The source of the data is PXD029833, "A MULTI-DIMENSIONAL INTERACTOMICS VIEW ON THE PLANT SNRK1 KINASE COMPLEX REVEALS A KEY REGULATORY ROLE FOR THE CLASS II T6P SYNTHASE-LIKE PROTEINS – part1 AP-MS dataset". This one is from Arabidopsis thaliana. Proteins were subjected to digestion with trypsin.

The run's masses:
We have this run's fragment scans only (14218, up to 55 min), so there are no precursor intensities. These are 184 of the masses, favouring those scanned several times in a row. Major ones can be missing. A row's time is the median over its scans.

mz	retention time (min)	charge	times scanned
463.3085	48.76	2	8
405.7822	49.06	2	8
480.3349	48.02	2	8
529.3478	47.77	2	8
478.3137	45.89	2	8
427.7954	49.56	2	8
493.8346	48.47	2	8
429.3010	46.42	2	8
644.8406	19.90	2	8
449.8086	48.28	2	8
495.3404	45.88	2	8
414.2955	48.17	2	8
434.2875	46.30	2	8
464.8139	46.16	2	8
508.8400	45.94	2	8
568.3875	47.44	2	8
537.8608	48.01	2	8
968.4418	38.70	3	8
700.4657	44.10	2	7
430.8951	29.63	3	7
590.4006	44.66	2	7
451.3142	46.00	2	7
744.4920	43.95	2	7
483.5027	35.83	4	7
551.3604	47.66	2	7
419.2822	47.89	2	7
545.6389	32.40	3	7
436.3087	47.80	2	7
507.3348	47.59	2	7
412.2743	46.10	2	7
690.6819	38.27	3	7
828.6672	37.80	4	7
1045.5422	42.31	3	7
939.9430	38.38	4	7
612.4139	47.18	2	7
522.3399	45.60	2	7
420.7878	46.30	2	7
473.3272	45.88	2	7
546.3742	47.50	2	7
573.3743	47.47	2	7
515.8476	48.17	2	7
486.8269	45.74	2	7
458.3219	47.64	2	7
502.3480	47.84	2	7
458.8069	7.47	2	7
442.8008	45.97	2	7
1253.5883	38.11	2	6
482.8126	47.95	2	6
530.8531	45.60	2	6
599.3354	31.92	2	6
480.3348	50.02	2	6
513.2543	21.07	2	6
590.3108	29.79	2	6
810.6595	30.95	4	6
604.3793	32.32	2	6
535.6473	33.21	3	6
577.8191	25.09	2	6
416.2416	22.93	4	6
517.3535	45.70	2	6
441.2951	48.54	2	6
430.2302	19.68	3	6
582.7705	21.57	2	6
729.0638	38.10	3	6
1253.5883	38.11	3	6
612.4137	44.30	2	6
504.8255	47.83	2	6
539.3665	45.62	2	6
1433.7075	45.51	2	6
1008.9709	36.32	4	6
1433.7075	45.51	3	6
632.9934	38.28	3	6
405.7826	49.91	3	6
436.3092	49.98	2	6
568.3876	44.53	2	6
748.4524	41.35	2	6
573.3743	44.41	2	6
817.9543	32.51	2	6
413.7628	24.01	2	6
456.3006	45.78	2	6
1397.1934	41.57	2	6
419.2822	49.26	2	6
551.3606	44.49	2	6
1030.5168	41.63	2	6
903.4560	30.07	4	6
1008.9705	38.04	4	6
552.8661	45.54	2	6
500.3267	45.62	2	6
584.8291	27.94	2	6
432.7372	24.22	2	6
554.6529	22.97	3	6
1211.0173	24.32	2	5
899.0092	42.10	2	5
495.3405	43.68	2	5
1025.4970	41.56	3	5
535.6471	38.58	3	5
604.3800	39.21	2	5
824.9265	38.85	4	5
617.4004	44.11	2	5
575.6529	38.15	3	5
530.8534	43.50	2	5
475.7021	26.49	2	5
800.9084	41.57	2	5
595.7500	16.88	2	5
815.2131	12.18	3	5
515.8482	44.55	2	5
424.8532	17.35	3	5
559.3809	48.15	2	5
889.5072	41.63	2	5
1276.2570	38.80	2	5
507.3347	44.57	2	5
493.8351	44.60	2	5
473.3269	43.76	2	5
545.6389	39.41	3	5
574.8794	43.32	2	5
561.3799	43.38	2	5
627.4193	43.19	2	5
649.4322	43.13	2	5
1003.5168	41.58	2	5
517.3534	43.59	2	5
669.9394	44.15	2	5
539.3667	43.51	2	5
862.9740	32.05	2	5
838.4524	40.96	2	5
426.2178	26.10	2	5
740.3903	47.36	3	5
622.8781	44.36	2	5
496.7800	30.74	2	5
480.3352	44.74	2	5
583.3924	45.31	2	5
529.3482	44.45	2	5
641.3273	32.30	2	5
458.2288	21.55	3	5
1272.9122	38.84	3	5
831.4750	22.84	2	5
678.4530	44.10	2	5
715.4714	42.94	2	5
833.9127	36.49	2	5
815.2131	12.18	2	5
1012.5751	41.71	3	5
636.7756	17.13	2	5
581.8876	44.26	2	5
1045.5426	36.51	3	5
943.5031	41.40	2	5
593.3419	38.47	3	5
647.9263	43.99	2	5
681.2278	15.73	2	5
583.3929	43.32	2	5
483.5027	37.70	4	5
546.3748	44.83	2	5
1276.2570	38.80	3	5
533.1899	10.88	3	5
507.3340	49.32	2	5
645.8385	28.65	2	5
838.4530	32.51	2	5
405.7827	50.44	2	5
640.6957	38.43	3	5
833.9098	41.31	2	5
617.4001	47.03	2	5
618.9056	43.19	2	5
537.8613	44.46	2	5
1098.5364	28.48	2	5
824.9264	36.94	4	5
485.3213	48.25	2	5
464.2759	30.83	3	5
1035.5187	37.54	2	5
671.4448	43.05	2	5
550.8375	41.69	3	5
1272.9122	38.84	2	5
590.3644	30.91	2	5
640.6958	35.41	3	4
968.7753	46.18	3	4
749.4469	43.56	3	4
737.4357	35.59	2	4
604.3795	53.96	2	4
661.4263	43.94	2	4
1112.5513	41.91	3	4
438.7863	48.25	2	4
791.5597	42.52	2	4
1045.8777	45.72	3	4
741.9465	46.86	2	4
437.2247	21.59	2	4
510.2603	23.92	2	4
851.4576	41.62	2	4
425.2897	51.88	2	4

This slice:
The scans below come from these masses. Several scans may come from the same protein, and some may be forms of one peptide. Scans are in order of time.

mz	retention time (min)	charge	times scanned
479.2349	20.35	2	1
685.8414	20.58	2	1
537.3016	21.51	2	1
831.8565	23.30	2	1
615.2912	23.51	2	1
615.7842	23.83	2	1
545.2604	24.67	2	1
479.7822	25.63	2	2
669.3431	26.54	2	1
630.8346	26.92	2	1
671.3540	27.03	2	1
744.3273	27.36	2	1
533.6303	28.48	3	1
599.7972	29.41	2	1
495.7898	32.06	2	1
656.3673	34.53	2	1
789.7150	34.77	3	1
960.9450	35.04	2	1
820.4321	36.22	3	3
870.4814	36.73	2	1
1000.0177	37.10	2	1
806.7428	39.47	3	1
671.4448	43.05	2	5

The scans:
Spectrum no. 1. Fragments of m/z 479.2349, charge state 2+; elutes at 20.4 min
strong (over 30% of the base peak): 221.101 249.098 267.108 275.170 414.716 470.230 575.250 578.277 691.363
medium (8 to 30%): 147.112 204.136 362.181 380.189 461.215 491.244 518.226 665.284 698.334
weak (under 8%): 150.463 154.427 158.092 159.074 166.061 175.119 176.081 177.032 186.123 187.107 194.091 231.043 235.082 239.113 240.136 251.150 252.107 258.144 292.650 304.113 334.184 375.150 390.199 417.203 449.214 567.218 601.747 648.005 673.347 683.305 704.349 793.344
Top candidate: EHLSTDAGK, 99%
Peak annotations: 147.112 y1, 186.123 y2-H2O, 187.107 y2-NH3, 204.136 y2, 239.113 a2, 249.098 b2-H2O, 251.150 internal HL, 258.144 y3-NH3, 267.108 b2, 275.170 y3, 304.113 internal STD, 362.181 b3-H2O, 375.150 internal STDA, 380.189 b3, 390.199 y4, 414.716 y8^2, 449.214 b4-H2O, 470.230 precursor-H2O^2, 491.244 y5, 578.277 y6, 665.284 b6-H2O, 673.347 y7-H2O, 683.305 b6, 691.363 y7, 793.344 b8-H2O

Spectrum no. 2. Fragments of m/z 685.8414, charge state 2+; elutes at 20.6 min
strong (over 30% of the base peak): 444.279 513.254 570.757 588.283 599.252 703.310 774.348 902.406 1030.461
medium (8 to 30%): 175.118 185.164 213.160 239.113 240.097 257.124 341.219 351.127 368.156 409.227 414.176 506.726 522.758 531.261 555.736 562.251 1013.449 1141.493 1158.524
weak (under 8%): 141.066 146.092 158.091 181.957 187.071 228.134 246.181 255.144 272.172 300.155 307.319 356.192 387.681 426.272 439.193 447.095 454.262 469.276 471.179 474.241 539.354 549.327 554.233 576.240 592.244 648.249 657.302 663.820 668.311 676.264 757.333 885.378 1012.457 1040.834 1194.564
Top candidate: IVQQQAN[Deamidated]GGGGGQR, 99%
Peak annotations: 158.091 y1-NH3, 175.118 y1, 185.164 a2, 187.071 internal AN[Deamidated], 213.160 b2, 228.134 internal VQ, 257.124 internal QQ, 341.219 b3, 356.192 internal VQQ, 387.681 y9^2, 469.276 b4, 474.241 y5, 531.261 y6, 588.283 y7, 703.310 y8, 774.348 y9, 885.378 y10-NH3, 902.406 y10, 1013.449 y11-NH3, 1030.461 y11, 1141.493 y12-NH3, 1158.524 y12

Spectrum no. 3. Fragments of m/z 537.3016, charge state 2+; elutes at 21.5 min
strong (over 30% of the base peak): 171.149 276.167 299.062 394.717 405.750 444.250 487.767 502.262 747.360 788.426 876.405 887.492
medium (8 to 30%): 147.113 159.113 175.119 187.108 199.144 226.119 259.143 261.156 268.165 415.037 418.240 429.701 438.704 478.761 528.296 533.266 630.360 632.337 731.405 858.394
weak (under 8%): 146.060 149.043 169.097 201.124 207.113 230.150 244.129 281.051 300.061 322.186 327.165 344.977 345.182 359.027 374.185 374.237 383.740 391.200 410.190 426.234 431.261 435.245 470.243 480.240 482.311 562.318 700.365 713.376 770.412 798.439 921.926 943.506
Top candidate: VSVGTKPETR, 99%
Peak annotations: 159.113 a2, 169.097 b2-H2O, 175.119 y1, 187.108 b2, 226.119 internal SVG-H2O, 230.150 internal TK, 244.129 internal SVG, 259.143 y2-NH3, 268.165 b3-H2O, 276.167 y2, 394.717 y7^2, 426.234 b5-H2O, 435.245 y8-H2O^2, 478.761 y9-H2O^2, 487.767 y9^2, 502.262 y4, 528.296 precursor-H2O^2, 630.360 y5, 731.405 y6, 770.412 y7-H2O, 788.426 y7, 798.439 b8, 887.492 y8

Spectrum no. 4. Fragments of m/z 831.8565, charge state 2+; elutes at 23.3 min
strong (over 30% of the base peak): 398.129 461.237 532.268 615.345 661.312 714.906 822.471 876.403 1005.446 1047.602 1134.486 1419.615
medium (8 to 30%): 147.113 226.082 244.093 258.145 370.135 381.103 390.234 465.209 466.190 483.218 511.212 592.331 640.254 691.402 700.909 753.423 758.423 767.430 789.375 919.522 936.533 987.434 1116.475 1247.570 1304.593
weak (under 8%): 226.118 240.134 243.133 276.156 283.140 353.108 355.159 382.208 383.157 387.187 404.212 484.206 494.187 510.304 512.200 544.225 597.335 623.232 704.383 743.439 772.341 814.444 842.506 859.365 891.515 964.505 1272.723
Top candidate: unidentified
Several fragments fit a peptide of similar m/z: RGQHIVEVKPQGVSK (2+, m/z 831.47): 147.113 y1, 390.234 y4, 592.331 b5, 615.345 y6, 691.402 b6, 743.439 y7, 842.506 y8, 1047.602 b9, 1272.723 b11

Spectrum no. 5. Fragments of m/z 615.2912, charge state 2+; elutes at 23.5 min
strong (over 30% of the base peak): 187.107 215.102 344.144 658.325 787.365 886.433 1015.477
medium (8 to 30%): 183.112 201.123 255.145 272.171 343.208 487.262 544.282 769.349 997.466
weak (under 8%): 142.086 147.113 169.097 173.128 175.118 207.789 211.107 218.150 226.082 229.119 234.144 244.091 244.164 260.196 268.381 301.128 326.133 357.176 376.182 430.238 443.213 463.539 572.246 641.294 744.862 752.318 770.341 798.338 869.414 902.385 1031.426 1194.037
Top candidate: DVEVENGGSAPR, 99%
Peak annotations: 169.097 internal AP, 175.118 y1, 187.107 a2, 201.123 internal VE-CO, 211.107 internal VE-H2O, 215.102 b2, 226.082 internal EN-H2O, 229.119 internal VE, 244.091 internal EN, 255.145 y2-NH3, 272.171 y2, 326.133 b3-H2O, 343.208 y3, 344.144 b3, 430.238 y4, 443.213 b4, 487.262 y5, 544.282 y6, 641.294 y7-NH3, 658.325 y7, 769.349 y8-H2O, 770.341 y8-NH3, 787.365 y8, 869.414 y9-NH3, 886.433 y9, 997.466 y10-H2O, 1015.477 y10

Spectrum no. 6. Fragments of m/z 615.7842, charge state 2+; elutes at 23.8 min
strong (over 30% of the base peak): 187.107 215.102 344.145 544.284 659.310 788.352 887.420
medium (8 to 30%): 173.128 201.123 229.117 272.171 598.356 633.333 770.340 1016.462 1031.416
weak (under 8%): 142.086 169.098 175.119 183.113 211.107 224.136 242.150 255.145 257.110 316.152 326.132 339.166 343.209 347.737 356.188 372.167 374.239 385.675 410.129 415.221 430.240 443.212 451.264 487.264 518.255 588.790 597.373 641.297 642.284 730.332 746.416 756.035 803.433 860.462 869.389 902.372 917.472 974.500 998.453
Compared with scan 5, the neutral mass is about 0.99 Da heavier. The peaks in common include that scan's b3, b4, y1, y2, y3, y4, y5 and y6. Shifted by that mass: scan 5's y7 to 659.310, y8 to 788.352, y9 to 887.420, y10 to 1016.462.
Top candidate: DVEVEN[Deamidated]GGSAPR, 99%
Peak annotations: 169.098 internal AP, 175.119 y1, 187.107 a2, 201.123 internal VE-CO, 211.107 internal VE-H2O, 215.102 b2, 229.117 internal VE, 255.145 y2-NH3, 272.171 y2, 316.152 a3, 326.132 b3-H2O, 343.209 y3, 344.145 b3, 385.675 y8-H2O^2, 415.221 a4, 430.240 y4, 443.212 b4, 487.264 y5, 544.284 y6, 641.297 y7-H2O, 642.284 y7-NH3, 659.310 y7, 770.340 y8-H2O, 788.352 y8, 887.420 y9, 998.453 y10-H2O, 1016.462 y10

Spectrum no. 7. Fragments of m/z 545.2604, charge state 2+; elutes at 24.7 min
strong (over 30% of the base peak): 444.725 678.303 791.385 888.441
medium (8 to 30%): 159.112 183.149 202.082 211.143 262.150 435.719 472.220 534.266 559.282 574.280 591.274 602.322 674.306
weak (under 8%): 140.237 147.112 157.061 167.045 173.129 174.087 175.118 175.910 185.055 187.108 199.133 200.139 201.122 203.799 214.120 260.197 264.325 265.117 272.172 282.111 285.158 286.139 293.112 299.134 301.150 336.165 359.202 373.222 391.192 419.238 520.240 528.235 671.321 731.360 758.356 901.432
Top candidate: SNPLSAEESR, 99%
Peak annotations: 173.129 internal LS-CO, 174.087 a2, 175.118 y1, 183.149 internal PL-CO, 185.055 b2-NH3, 201.122 internal LS, 202.082 b2, 211.143 internal PL, 262.150 y2, 282.111 b3-NH3, 299.134 b3, 391.192 y3, 435.719 y8-H2O^2, 444.725 y8^2, 520.240 y4, 591.274 y5, 678.303 y6, 791.385 y7, 888.441 y8

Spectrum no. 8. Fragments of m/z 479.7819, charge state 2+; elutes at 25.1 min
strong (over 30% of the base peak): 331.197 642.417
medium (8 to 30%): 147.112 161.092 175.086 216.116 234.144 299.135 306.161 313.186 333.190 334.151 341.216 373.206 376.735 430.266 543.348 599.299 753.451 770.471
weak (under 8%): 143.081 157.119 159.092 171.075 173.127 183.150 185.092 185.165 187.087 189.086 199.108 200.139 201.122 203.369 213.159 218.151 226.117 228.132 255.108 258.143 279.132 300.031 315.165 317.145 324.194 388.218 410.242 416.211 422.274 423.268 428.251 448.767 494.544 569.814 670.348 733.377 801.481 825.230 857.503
Top candidate: TSQVLVPSK, 99%
Peak annotations: 147.112 y1, 161.092 a2, 171.075 b2-H2O, 185.092 internal PS, 185.165 internal VL-CO, 189.086 b2, 200.139 internal QV-CO, 213.159 internal VL, 228.132 internal QV, 234.144 y2, 299.135 b3-H2O, 313.186 y3-H2O, 315.165 internal SQV, 317.145 b3, 331.197 y3, 341.216 internal QVL, 376.735 y7-H2O^2, 388.218 a4, 416.211 b4, 428.251 internal SQVL, 430.266 y4, 543.348 y5, 642.417 y6, 753.451 y7-NH3, 770.471 y7, 857.503 y8

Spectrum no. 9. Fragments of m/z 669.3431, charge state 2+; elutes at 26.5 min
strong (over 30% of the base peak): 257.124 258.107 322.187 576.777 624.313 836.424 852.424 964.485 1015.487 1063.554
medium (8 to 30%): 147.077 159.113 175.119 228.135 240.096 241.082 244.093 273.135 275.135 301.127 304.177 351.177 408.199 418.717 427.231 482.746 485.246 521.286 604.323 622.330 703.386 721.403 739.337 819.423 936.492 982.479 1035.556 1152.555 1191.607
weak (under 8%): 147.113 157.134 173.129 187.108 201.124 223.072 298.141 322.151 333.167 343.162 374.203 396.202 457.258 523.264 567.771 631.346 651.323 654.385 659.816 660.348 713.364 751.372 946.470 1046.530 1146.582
Top candidate: NVHGITVDQVQQ, 99%
Peak annotations: 147.077 y1, 173.129 internal TV-CO, 201.124 internal TV, 228.135 internal QV, 244.093 internal DQ, 257.124 y2-H2O, 258.107 y2-NH3, 275.135 y2, 333.167 b3-H2O, 343.162 internal VDQ, 351.177 b3, 374.203 y3, 408.199 b4, 418.717 b8^2, 482.746 b9^2, 521.286 b5, 604.323 b6-H2O, 622.330 b6, 703.386 b7-H2O, 721.403 b7, 836.424 b8, 936.492 a9, 946.470 b9-H2O, 964.485 b9, 1035.556 a10, 1046.530 b10-NH3, 1063.554 b10, 1191.607 b11

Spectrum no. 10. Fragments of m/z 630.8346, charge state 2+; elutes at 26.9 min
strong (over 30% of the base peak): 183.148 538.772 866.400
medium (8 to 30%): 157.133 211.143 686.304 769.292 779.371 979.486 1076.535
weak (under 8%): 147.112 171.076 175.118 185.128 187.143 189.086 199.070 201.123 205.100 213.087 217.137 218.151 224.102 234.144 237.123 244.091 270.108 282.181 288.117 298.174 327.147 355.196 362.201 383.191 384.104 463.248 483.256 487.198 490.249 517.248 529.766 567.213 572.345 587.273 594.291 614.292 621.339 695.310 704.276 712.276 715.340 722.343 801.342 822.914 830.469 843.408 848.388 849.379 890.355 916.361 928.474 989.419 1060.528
Top candidate: AIPISGQMTQSK, 99%
Peak annotations: 147.112 y1, 157.133 a2, 183.148 internal IP-CO, 185.128 b2, 201.123 internal IS, 211.143 internal IP, 234.144 y2, 282.181 b3, 298.174 internal PIS, 355.196 internal PISG, 362.201 y3, 463.248 y4, 483.256 internal PISGQ, 490.249 y9^2, 529.766 y10-H2O^2, 538.772 y10^2, 594.291 y5, 614.292 internal PISGQM, 722.343 y6, 779.371 y7, 848.388 y8-H2O, 849.379 y8-NH3, 866.400 y8, 979.486 y9, 1076.535 y10

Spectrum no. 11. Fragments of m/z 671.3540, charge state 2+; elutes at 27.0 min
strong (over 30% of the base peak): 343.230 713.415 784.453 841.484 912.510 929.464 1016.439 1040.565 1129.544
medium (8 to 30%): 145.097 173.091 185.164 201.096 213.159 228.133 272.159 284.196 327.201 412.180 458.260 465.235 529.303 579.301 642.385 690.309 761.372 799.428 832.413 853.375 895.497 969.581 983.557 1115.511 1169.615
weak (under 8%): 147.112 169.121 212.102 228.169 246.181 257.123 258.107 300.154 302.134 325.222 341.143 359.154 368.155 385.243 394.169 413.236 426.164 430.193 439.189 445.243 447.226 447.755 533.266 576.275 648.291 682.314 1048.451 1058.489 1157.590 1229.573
Top candidate: TAEGAQAALADPVK, 99%
Peak annotations: 145.097 a2, 147.112 y1, 173.091 b2, 228.169 y2-H2O, 246.181 y2, 257.123 internal GAQ, 258.107 internal AEG, 300.154 internal LAD, 302.134 b3, 325.222 y3-H2O, 327.201 internal AALA, 341.143 b4-H2O, 343.230 y3, 359.154 b4, 412.180 b5-H2O, 430.193 b5, 447.755 y9-H2O^2, 458.260 y4, 529.303 y5, 642.385 y6, 682.314 b8-H2O, 713.415 y7, 784.453 y8, 895.497 y9-NH3, 912.510 y9, 983.557 y10, 1040.565 y11, 1169.615 y12

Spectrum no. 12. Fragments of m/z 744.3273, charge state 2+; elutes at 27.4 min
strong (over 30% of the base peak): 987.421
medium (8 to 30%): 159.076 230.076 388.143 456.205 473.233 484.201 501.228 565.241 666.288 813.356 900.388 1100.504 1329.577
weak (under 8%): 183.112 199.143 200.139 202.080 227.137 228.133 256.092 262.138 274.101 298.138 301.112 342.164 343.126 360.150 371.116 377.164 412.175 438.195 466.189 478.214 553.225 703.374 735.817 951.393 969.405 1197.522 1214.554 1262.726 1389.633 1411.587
Top candidate: SADNISSFTSTDDK, 99%
Peak annotations: 159.076 b2, 200.139 internal NI-CO, 202.080 internal DN-CO, 228.133 internal NI, 230.076 internal DN, 256.092 b3-H2O, 262.138 y2, 274.101 b3, 301.112 internal ADN, 360.150 a4, 371.116 b4-NH3, 377.164 y3, 388.143 b4, 473.233 a5, 478.214 y4, 484.201 b5-NH3, 501.228 b5, 565.241 y5, 666.288 y6, 735.817 precursor-NH3^2, 813.356 y7, 900.388 y8, 969.405 y9-H2O, 987.421 y9, 1100.504 y10, 1197.522 y11-NH3, 1214.554 y11, 1329.577 y12

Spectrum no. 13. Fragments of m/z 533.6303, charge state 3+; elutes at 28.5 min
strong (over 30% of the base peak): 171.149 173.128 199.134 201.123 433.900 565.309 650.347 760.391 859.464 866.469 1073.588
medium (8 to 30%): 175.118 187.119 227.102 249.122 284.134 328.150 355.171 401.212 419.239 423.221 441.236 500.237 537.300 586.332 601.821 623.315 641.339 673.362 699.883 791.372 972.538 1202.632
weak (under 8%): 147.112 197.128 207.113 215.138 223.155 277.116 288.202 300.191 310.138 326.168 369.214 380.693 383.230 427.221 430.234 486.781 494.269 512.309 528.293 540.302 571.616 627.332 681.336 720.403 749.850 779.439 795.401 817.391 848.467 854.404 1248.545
Top candidate: SIVPETLVSSGKPER, 99%
Peak annotations: 173.128 a2, 175.118 y1, 197.128 internal VP, 201.123 b2, 215.138 internal TL, 227.102 internal PE, 300.191 b3, 310.138 internal PET-H2O, 326.168 internal VPE, 328.150 internal PET, 401.212 y3, 430.234 y8^2, 433.900 y12^3, 441.236 internal PETL, 486.781 y9^2, 528.293 y10-H2O^2, 537.300 y10^2, 540.302 internal PETLV, 586.332 y5, 601.821 y11^2, 627.332 b6, 641.339 y12-H2O^2, 650.347 y12^2, 673.362 y6, 699.883 y13^2, 760.391 y7, 859.464 y8, 972.538 y9, 1073.588 y10, 1202.632 y11

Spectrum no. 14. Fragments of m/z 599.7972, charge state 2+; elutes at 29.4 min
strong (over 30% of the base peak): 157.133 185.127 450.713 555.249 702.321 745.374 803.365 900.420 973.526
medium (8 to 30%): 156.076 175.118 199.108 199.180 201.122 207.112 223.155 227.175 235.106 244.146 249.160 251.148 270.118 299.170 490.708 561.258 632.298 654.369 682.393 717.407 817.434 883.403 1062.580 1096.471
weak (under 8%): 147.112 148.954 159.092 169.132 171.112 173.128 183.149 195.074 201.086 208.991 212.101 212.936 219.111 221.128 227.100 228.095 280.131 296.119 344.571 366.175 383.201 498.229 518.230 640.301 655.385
Top candidate: LANPTFGDLNH, 99%
Peak annotations: 156.076 y1, 157.133 a2, 171.112 internal PT-CO, 185.127 b2, 199.108 internal PT, 212.101 internal NP, 270.118 y2, 299.170 b3, 366.175 y3-NH3, 383.201 y3, 450.713 y8^2, 498.229 y4, 555.249 y5, 702.321 y6, 803.365 y7, 900.420 y8

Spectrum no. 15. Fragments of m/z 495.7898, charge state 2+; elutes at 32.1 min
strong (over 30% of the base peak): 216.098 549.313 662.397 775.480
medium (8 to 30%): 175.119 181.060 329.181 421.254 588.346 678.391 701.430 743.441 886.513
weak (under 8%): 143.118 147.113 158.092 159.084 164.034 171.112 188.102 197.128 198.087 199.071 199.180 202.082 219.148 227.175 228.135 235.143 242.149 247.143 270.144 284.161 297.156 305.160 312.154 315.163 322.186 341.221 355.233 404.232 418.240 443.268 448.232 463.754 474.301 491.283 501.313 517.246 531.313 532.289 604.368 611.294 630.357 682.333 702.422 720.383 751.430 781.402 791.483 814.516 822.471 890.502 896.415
Top candidate: SQLLQVFR, 99%
Peak annotations: 158.092 y1-NH3, 175.119 y1, 188.102 a2, 198.087 b2-H2O, 199.071 b2-NH3, 199.180 internal LL-CO, 216.098 b2, 219.148 internal VF-CO, 227.175 internal LL, 228.135 internal QV, 242.149 internal QL, 247.143 internal VF, 305.160 y2-NH3, 312.154 b3-NH3, 322.186 y2, 329.181 b3, 355.233 internal QLL, 404.232 y3-NH3, 421.254 y3, 532.289 y4-NH3, 549.313 y4, 662.397 y5, 775.480 y6, 886.513 y7-NH3

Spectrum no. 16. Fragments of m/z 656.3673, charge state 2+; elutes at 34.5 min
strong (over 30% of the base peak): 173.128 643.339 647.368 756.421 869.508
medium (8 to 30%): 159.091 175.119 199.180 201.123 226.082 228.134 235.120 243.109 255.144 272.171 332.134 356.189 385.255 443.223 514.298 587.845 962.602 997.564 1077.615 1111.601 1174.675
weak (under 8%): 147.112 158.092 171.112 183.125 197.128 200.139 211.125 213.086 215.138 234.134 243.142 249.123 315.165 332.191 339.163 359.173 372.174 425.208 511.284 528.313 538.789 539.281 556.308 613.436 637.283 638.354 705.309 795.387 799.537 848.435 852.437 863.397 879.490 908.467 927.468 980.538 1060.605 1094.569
Top candidate: SLNQILEEIPR, 99%
Peak annotations: 158.092 y1-NH3, 173.128 a2, 175.119 y1, 200.139 internal LN-CO, 201.123 b2, 228.134 internal LN, 243.109 internal NQ, 255.144 y2-NH3, 272.171 y2, 315.165 b3, 356.189 internal LNQ, 372.174 internal LEE, 385.255 y3, 443.223 b4, 514.298 y4, 528.313 a5, 539.281 b5-NH3, 556.308 b5, 643.339 y5, 756.421 y6, 869.508 y7, 927.468 b8, 980.538 y8-NH3, 997.564 y8, 1111.601 y9

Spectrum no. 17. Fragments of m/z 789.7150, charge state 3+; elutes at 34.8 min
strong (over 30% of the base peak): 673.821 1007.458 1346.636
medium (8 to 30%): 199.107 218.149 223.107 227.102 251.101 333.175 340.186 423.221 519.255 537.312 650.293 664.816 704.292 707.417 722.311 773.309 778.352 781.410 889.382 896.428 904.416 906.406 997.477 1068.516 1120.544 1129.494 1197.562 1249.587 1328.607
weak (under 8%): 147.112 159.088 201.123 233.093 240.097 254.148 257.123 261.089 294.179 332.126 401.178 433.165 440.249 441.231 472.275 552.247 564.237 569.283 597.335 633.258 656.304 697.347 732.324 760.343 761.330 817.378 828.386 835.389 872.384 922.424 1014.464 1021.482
Top candidate: GSQQYSALSVPELTQQMWDAK, 99%
Peak annotations: 147.112 y1, 199.107 internal PE-CO, 201.123 y2-NH3, 218.149 y2, 227.102 internal PE, 257.123 internal QQ, 333.175 y3, 340.186 internal PEL, 401.178 b4, 441.231 internal PELT, 519.255 y4, 564.237 b5, 633.258 b6-H2O, 650.293 y5, 664.816 y11-H2O^2, 673.821 y11^2, 697.347 internal PELTQQ, 704.292 b7-H2O, 722.311 b7, 760.343 y6-H2O, 761.330 y6-NH3, 778.352 y6, 817.378 b8-H2O, 835.389 b8, 889.382 y7-NH3, 904.416 b9-H2O, 906.406 y7, 922.424 b9, 1007.458 y8, 1021.482 b10, 1120.544 y9, 1249.587 y10, 1346.636 y11
Probable co-eluting peptide: SYMEATDGTSIEFK (2+, m/z 789.85): 251.101 b2, 294.179 y2, 423.221 y3, 781.410 y7, 896.428 y8, 997.477 y9, 1068.516 y10, 1197.562 y11, 1328.607 y12

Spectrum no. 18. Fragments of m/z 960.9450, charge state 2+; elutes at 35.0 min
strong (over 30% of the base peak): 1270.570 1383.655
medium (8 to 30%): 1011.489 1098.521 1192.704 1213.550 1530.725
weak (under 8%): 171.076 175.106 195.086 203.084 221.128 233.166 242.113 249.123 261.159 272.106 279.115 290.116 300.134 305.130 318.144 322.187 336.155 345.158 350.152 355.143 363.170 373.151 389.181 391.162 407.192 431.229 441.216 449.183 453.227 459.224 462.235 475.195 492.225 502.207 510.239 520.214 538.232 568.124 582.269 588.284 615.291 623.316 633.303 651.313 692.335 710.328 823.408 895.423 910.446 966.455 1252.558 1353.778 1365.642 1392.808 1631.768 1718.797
Top candidate: MASTFIGN[Deamidated]STSIQEMFR, 99%
Peak annotations: 203.084 b2, 221.128 internal TF-CO, 233.166 internal FI-CO, 249.123 internal TF, 261.159 internal FI, 272.106 b3-H2O, 279.115 internal MF, 290.116 b3, 318.144 internal STF-H2O, 322.187 y2, 336.155 internal STF, 363.170 a4, 373.151 b4-H2O, 391.162 b4, 407.192 internal ASTF, 453.227 y3, 510.239 a5, 538.232 b5, 582.269 y4, 633.303 b6-H2O, 651.313 b6, 692.335 y12^2, 710.328 y5, 823.408 y6, 895.423 y16^2, 910.446 y7, 1011.489 y8, 1098.521 y9, 1213.550 y10, 1252.558 y11-H2O, 1270.570 y11, 1365.642 y12-H2O, 1383.655 y12, 1530.725 y13, 1631.768 y14, 1718.797 y15

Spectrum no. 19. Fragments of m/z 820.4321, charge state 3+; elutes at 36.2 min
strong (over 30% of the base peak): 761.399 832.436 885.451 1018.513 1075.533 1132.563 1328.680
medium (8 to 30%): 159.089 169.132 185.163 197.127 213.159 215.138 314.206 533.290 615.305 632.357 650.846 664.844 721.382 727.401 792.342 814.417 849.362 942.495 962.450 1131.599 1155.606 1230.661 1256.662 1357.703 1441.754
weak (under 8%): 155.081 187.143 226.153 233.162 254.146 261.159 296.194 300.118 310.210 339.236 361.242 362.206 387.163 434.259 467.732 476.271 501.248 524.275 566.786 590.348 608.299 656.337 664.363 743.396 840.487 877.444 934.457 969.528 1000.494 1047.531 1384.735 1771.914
Top candidate: no reliable match

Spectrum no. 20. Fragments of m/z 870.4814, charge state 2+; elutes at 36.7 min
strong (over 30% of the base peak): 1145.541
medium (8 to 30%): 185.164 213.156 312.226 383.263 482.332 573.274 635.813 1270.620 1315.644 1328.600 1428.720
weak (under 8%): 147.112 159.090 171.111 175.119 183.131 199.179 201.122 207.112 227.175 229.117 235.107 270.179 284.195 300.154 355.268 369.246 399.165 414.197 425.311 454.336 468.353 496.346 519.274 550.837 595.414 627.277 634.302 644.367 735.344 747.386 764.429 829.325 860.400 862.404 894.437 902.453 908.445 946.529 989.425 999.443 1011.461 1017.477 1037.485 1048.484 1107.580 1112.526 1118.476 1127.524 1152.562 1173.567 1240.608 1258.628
Top candidate: LVVLGIPWDIDSDGLK, 99%
Peak annotations: 147.112 y1, 159.090 immonium W, 171.111 internal LG, 185.164 a2, 201.122 internal DI-CO, 213.156 b2, 229.117 internal DI, 270.179 internal VLG, 284.195 internal LGI, 312.226 b3, 369.246 internal VVLG, 383.263 internal VLGI, 399.165 internal PWD, 425.311 b4, 454.336 a5, 482.332 b5, 519.274 y5, 573.274 y10^2, 595.414 b6, 627.277 internal PWDID, 634.302 y6, 747.386 y7, 862.404 y8, 1048.484 y9, 1127.524 y10-H2O, 1145.541 y10, 1240.608 y11-H2O, 1258.628 y11, 1315.644 y12, 1428.720 y13

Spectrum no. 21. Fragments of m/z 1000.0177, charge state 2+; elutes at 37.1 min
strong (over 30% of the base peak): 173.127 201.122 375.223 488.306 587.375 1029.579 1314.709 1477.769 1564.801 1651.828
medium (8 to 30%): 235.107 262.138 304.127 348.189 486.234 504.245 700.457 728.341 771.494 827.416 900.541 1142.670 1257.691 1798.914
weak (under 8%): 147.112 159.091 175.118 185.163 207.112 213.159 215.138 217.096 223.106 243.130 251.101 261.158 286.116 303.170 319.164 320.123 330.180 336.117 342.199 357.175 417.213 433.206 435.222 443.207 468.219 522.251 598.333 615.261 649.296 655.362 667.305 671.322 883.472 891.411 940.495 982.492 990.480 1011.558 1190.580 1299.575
Top candidate: SLFSSYGDLEEAIVILDK, 99%
Peak annotations: 147.112 y1, 173.127 a2, 185.163 internal IV-CO, 201.122 b2, 207.112 internal FS-CO, 213.159 internal IV, 217.096 internal FS-H2O, 223.106 internal SY-CO, 235.107 internal FS, 251.101 internal SY, 261.158 internal LF, 262.138 y2, 330.180 b3-H2O, 336.117 internal YGD, 342.199 internal ILD, 348.189 b3, 375.223 y3, 417.213 b4-H2O, 435.222 b4, 488.306 y4, 504.245 b5-H2O, 522.251 b5, 587.375 y5, 667.305 b6-H2O, 700.457 y6, 771.494 y7, 900.541 y8, 1011.558 y9-H2O, 1029.579 y9, 1142.670 y10, 1257.691 y11, 1299.575 b12, 1314.709 y12, 1477.769 y13, 1564.801 y14, 1651.828 y15, 1798.914 y16

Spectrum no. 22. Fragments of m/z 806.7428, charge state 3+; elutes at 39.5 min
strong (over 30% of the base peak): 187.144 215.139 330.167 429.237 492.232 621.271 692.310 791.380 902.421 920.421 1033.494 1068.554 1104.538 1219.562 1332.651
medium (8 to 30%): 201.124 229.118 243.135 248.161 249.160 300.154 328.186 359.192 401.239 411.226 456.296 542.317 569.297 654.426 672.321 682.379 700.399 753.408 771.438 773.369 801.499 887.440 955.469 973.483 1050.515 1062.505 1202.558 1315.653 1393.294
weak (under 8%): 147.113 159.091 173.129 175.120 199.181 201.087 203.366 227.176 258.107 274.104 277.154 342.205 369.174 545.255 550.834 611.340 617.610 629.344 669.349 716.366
Top candidate: TIDVLSAADSIIDALEVAEDETK, 99%
Peak annotations: 147.113 y1, 173.129 internal LS-CO, 187.144 a2, 199.181 internal II-CO, 201.087 internal AE, 201.124 internal LS, 215.139 b2, 227.176 internal II, 229.118 internal ID, 243.135 internal LE, 248.161 y2, 258.107 internal AAD, 274.104 internal ADS, 300.154 internal IDA, 328.186 internal IDV, 330.167 b3, 342.205 internal IID, 359.192 y3-H2O, 401.239 a4, 411.226 b4-H2O, 429.237 b4, 492.232 y4, 542.317 b5, 611.340 b6-H2O, 621.271 y5, 629.344 b6, 682.379 b7-H2O, 692.310 y6, 700.399 b7, 753.408 b8-H2O, 771.438 b8, 773.369 y7-H2O, 791.380 y7, 902.421 y8-H2O, 920.421 y8, 955.469 b10-H2O, 973.483 b10, 1033.494 y9, 1068.554 b11-H2O, 1104.538 y10, 1202.558 y11-NH3, 1219.562 y11, 1332.651 y12

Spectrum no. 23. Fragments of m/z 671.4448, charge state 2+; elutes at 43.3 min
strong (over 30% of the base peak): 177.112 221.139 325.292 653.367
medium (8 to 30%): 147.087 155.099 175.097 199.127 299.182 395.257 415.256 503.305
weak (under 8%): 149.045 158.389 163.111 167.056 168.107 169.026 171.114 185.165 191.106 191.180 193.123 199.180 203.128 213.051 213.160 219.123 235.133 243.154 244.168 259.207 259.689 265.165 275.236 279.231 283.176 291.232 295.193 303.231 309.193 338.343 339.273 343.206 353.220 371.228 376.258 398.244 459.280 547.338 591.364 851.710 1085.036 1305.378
Top candidate: unidentified

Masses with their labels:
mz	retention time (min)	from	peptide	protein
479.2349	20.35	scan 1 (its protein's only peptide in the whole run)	EHLSTDAGK	SCP2 (rests on one peptide)
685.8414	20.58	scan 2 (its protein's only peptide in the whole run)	IVQQQAN[Deamidated]GGGGGQR	F8M12.11 (rests on one peptide)
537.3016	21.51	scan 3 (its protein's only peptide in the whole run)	VSVGTKPETR	SAM domain-containing protein (A0A654G969) (rests on one peptide)
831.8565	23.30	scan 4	not assigned	-
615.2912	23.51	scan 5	DVEVENGGSAPR	hypothetical protein (A0A654GDK5)
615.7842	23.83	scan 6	DVEVEN[Deamidated]GGSAPR	hypothetical protein (A0A654GDK5)
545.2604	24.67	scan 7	SNPLSAEESR	hypothetical protein (A0A654GDK5)
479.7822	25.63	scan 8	TSQVLVPSK	-
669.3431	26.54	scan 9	NVHGITVDQVQQ	hypothetical protein (A0A654GDK5)
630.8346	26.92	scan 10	AIPISGQMTQSK	hypothetical protein (A0A178UDA4)
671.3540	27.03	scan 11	TAEGAQAALADPVK	UBA2C
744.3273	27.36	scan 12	SADNISSFTSTDDK	DUF7725 domain-containing protein (A0A654GAV0)
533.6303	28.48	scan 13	SIVPETLVSSGKPER	DUF7725 domain-containing protein (A0A654GAV0)
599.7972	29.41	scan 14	LANPTFGDLNH	TUBB4 (or a close relative)
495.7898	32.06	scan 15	SQLLQVFR	NUFIP (A0A178UB40)
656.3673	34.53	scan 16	SLNQILEEIPR	hypothetical protein (A0A178UDA4)
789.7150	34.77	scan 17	GSQQYSALSVPELTQQMWDAK	TUBB4 (or a close relative)
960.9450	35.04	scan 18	MASTFIGN[Deamidated]STSIQEMFR	TUBB4 (or a close relative)
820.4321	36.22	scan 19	not assigned	-
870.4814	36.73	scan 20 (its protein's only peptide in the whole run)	LVVLGIPWDIDSDGLK	hypothetical protein (A0A7G2F3V0) (rests on one peptide)
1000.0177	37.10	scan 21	SLFSSYGDLEEAIVILDK	UBA2C
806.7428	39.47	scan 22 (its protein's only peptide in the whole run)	TIDVLSAADSIIDALEVAEDETK	Small-subunit processome Utp12 domain-containing protein (A0A654FBA3) (rests on one peptide)
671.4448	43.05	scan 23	probably an ethoxylated polymer, one of a series 44.026 Da apart in neutral mass	-

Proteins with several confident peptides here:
- Scans 5, 6, 7 and 9: 3 peptides of hypothetical protein (At5g62760, A0A654GDK5). These scans cover residues 298-309, 421-432 and 593-602 of its 644 residues.
- Scans 10 and 16: 2 peptides of hypothetical protein (AXX17_At5g60460, A0A178UDA4). These scans cover residues 184-194 and 287-298 of its 456 residues.
- Scans 11 and 21: 2 peptides of UBP1-associated protein 2C (UBA2C, Q9LKA4). These scans cover residues 93-110 and 217-230 of its 404 residues.
- Scans 12 and 13: 2 peptides of DUF7725 domain-containing protein (AN1_LOCUS25624, A0A654GAV0). These scans cover residues 341-354 and 529-543 of its 682 residues.
- Scans 14, 17 and 18: 3 peptides of Tubulin beta-4 chain (TUBB4, P24636). These scans cover residues 217-227, 277-297 and 363-379 of its 444 residues. Each could also come from a close relative.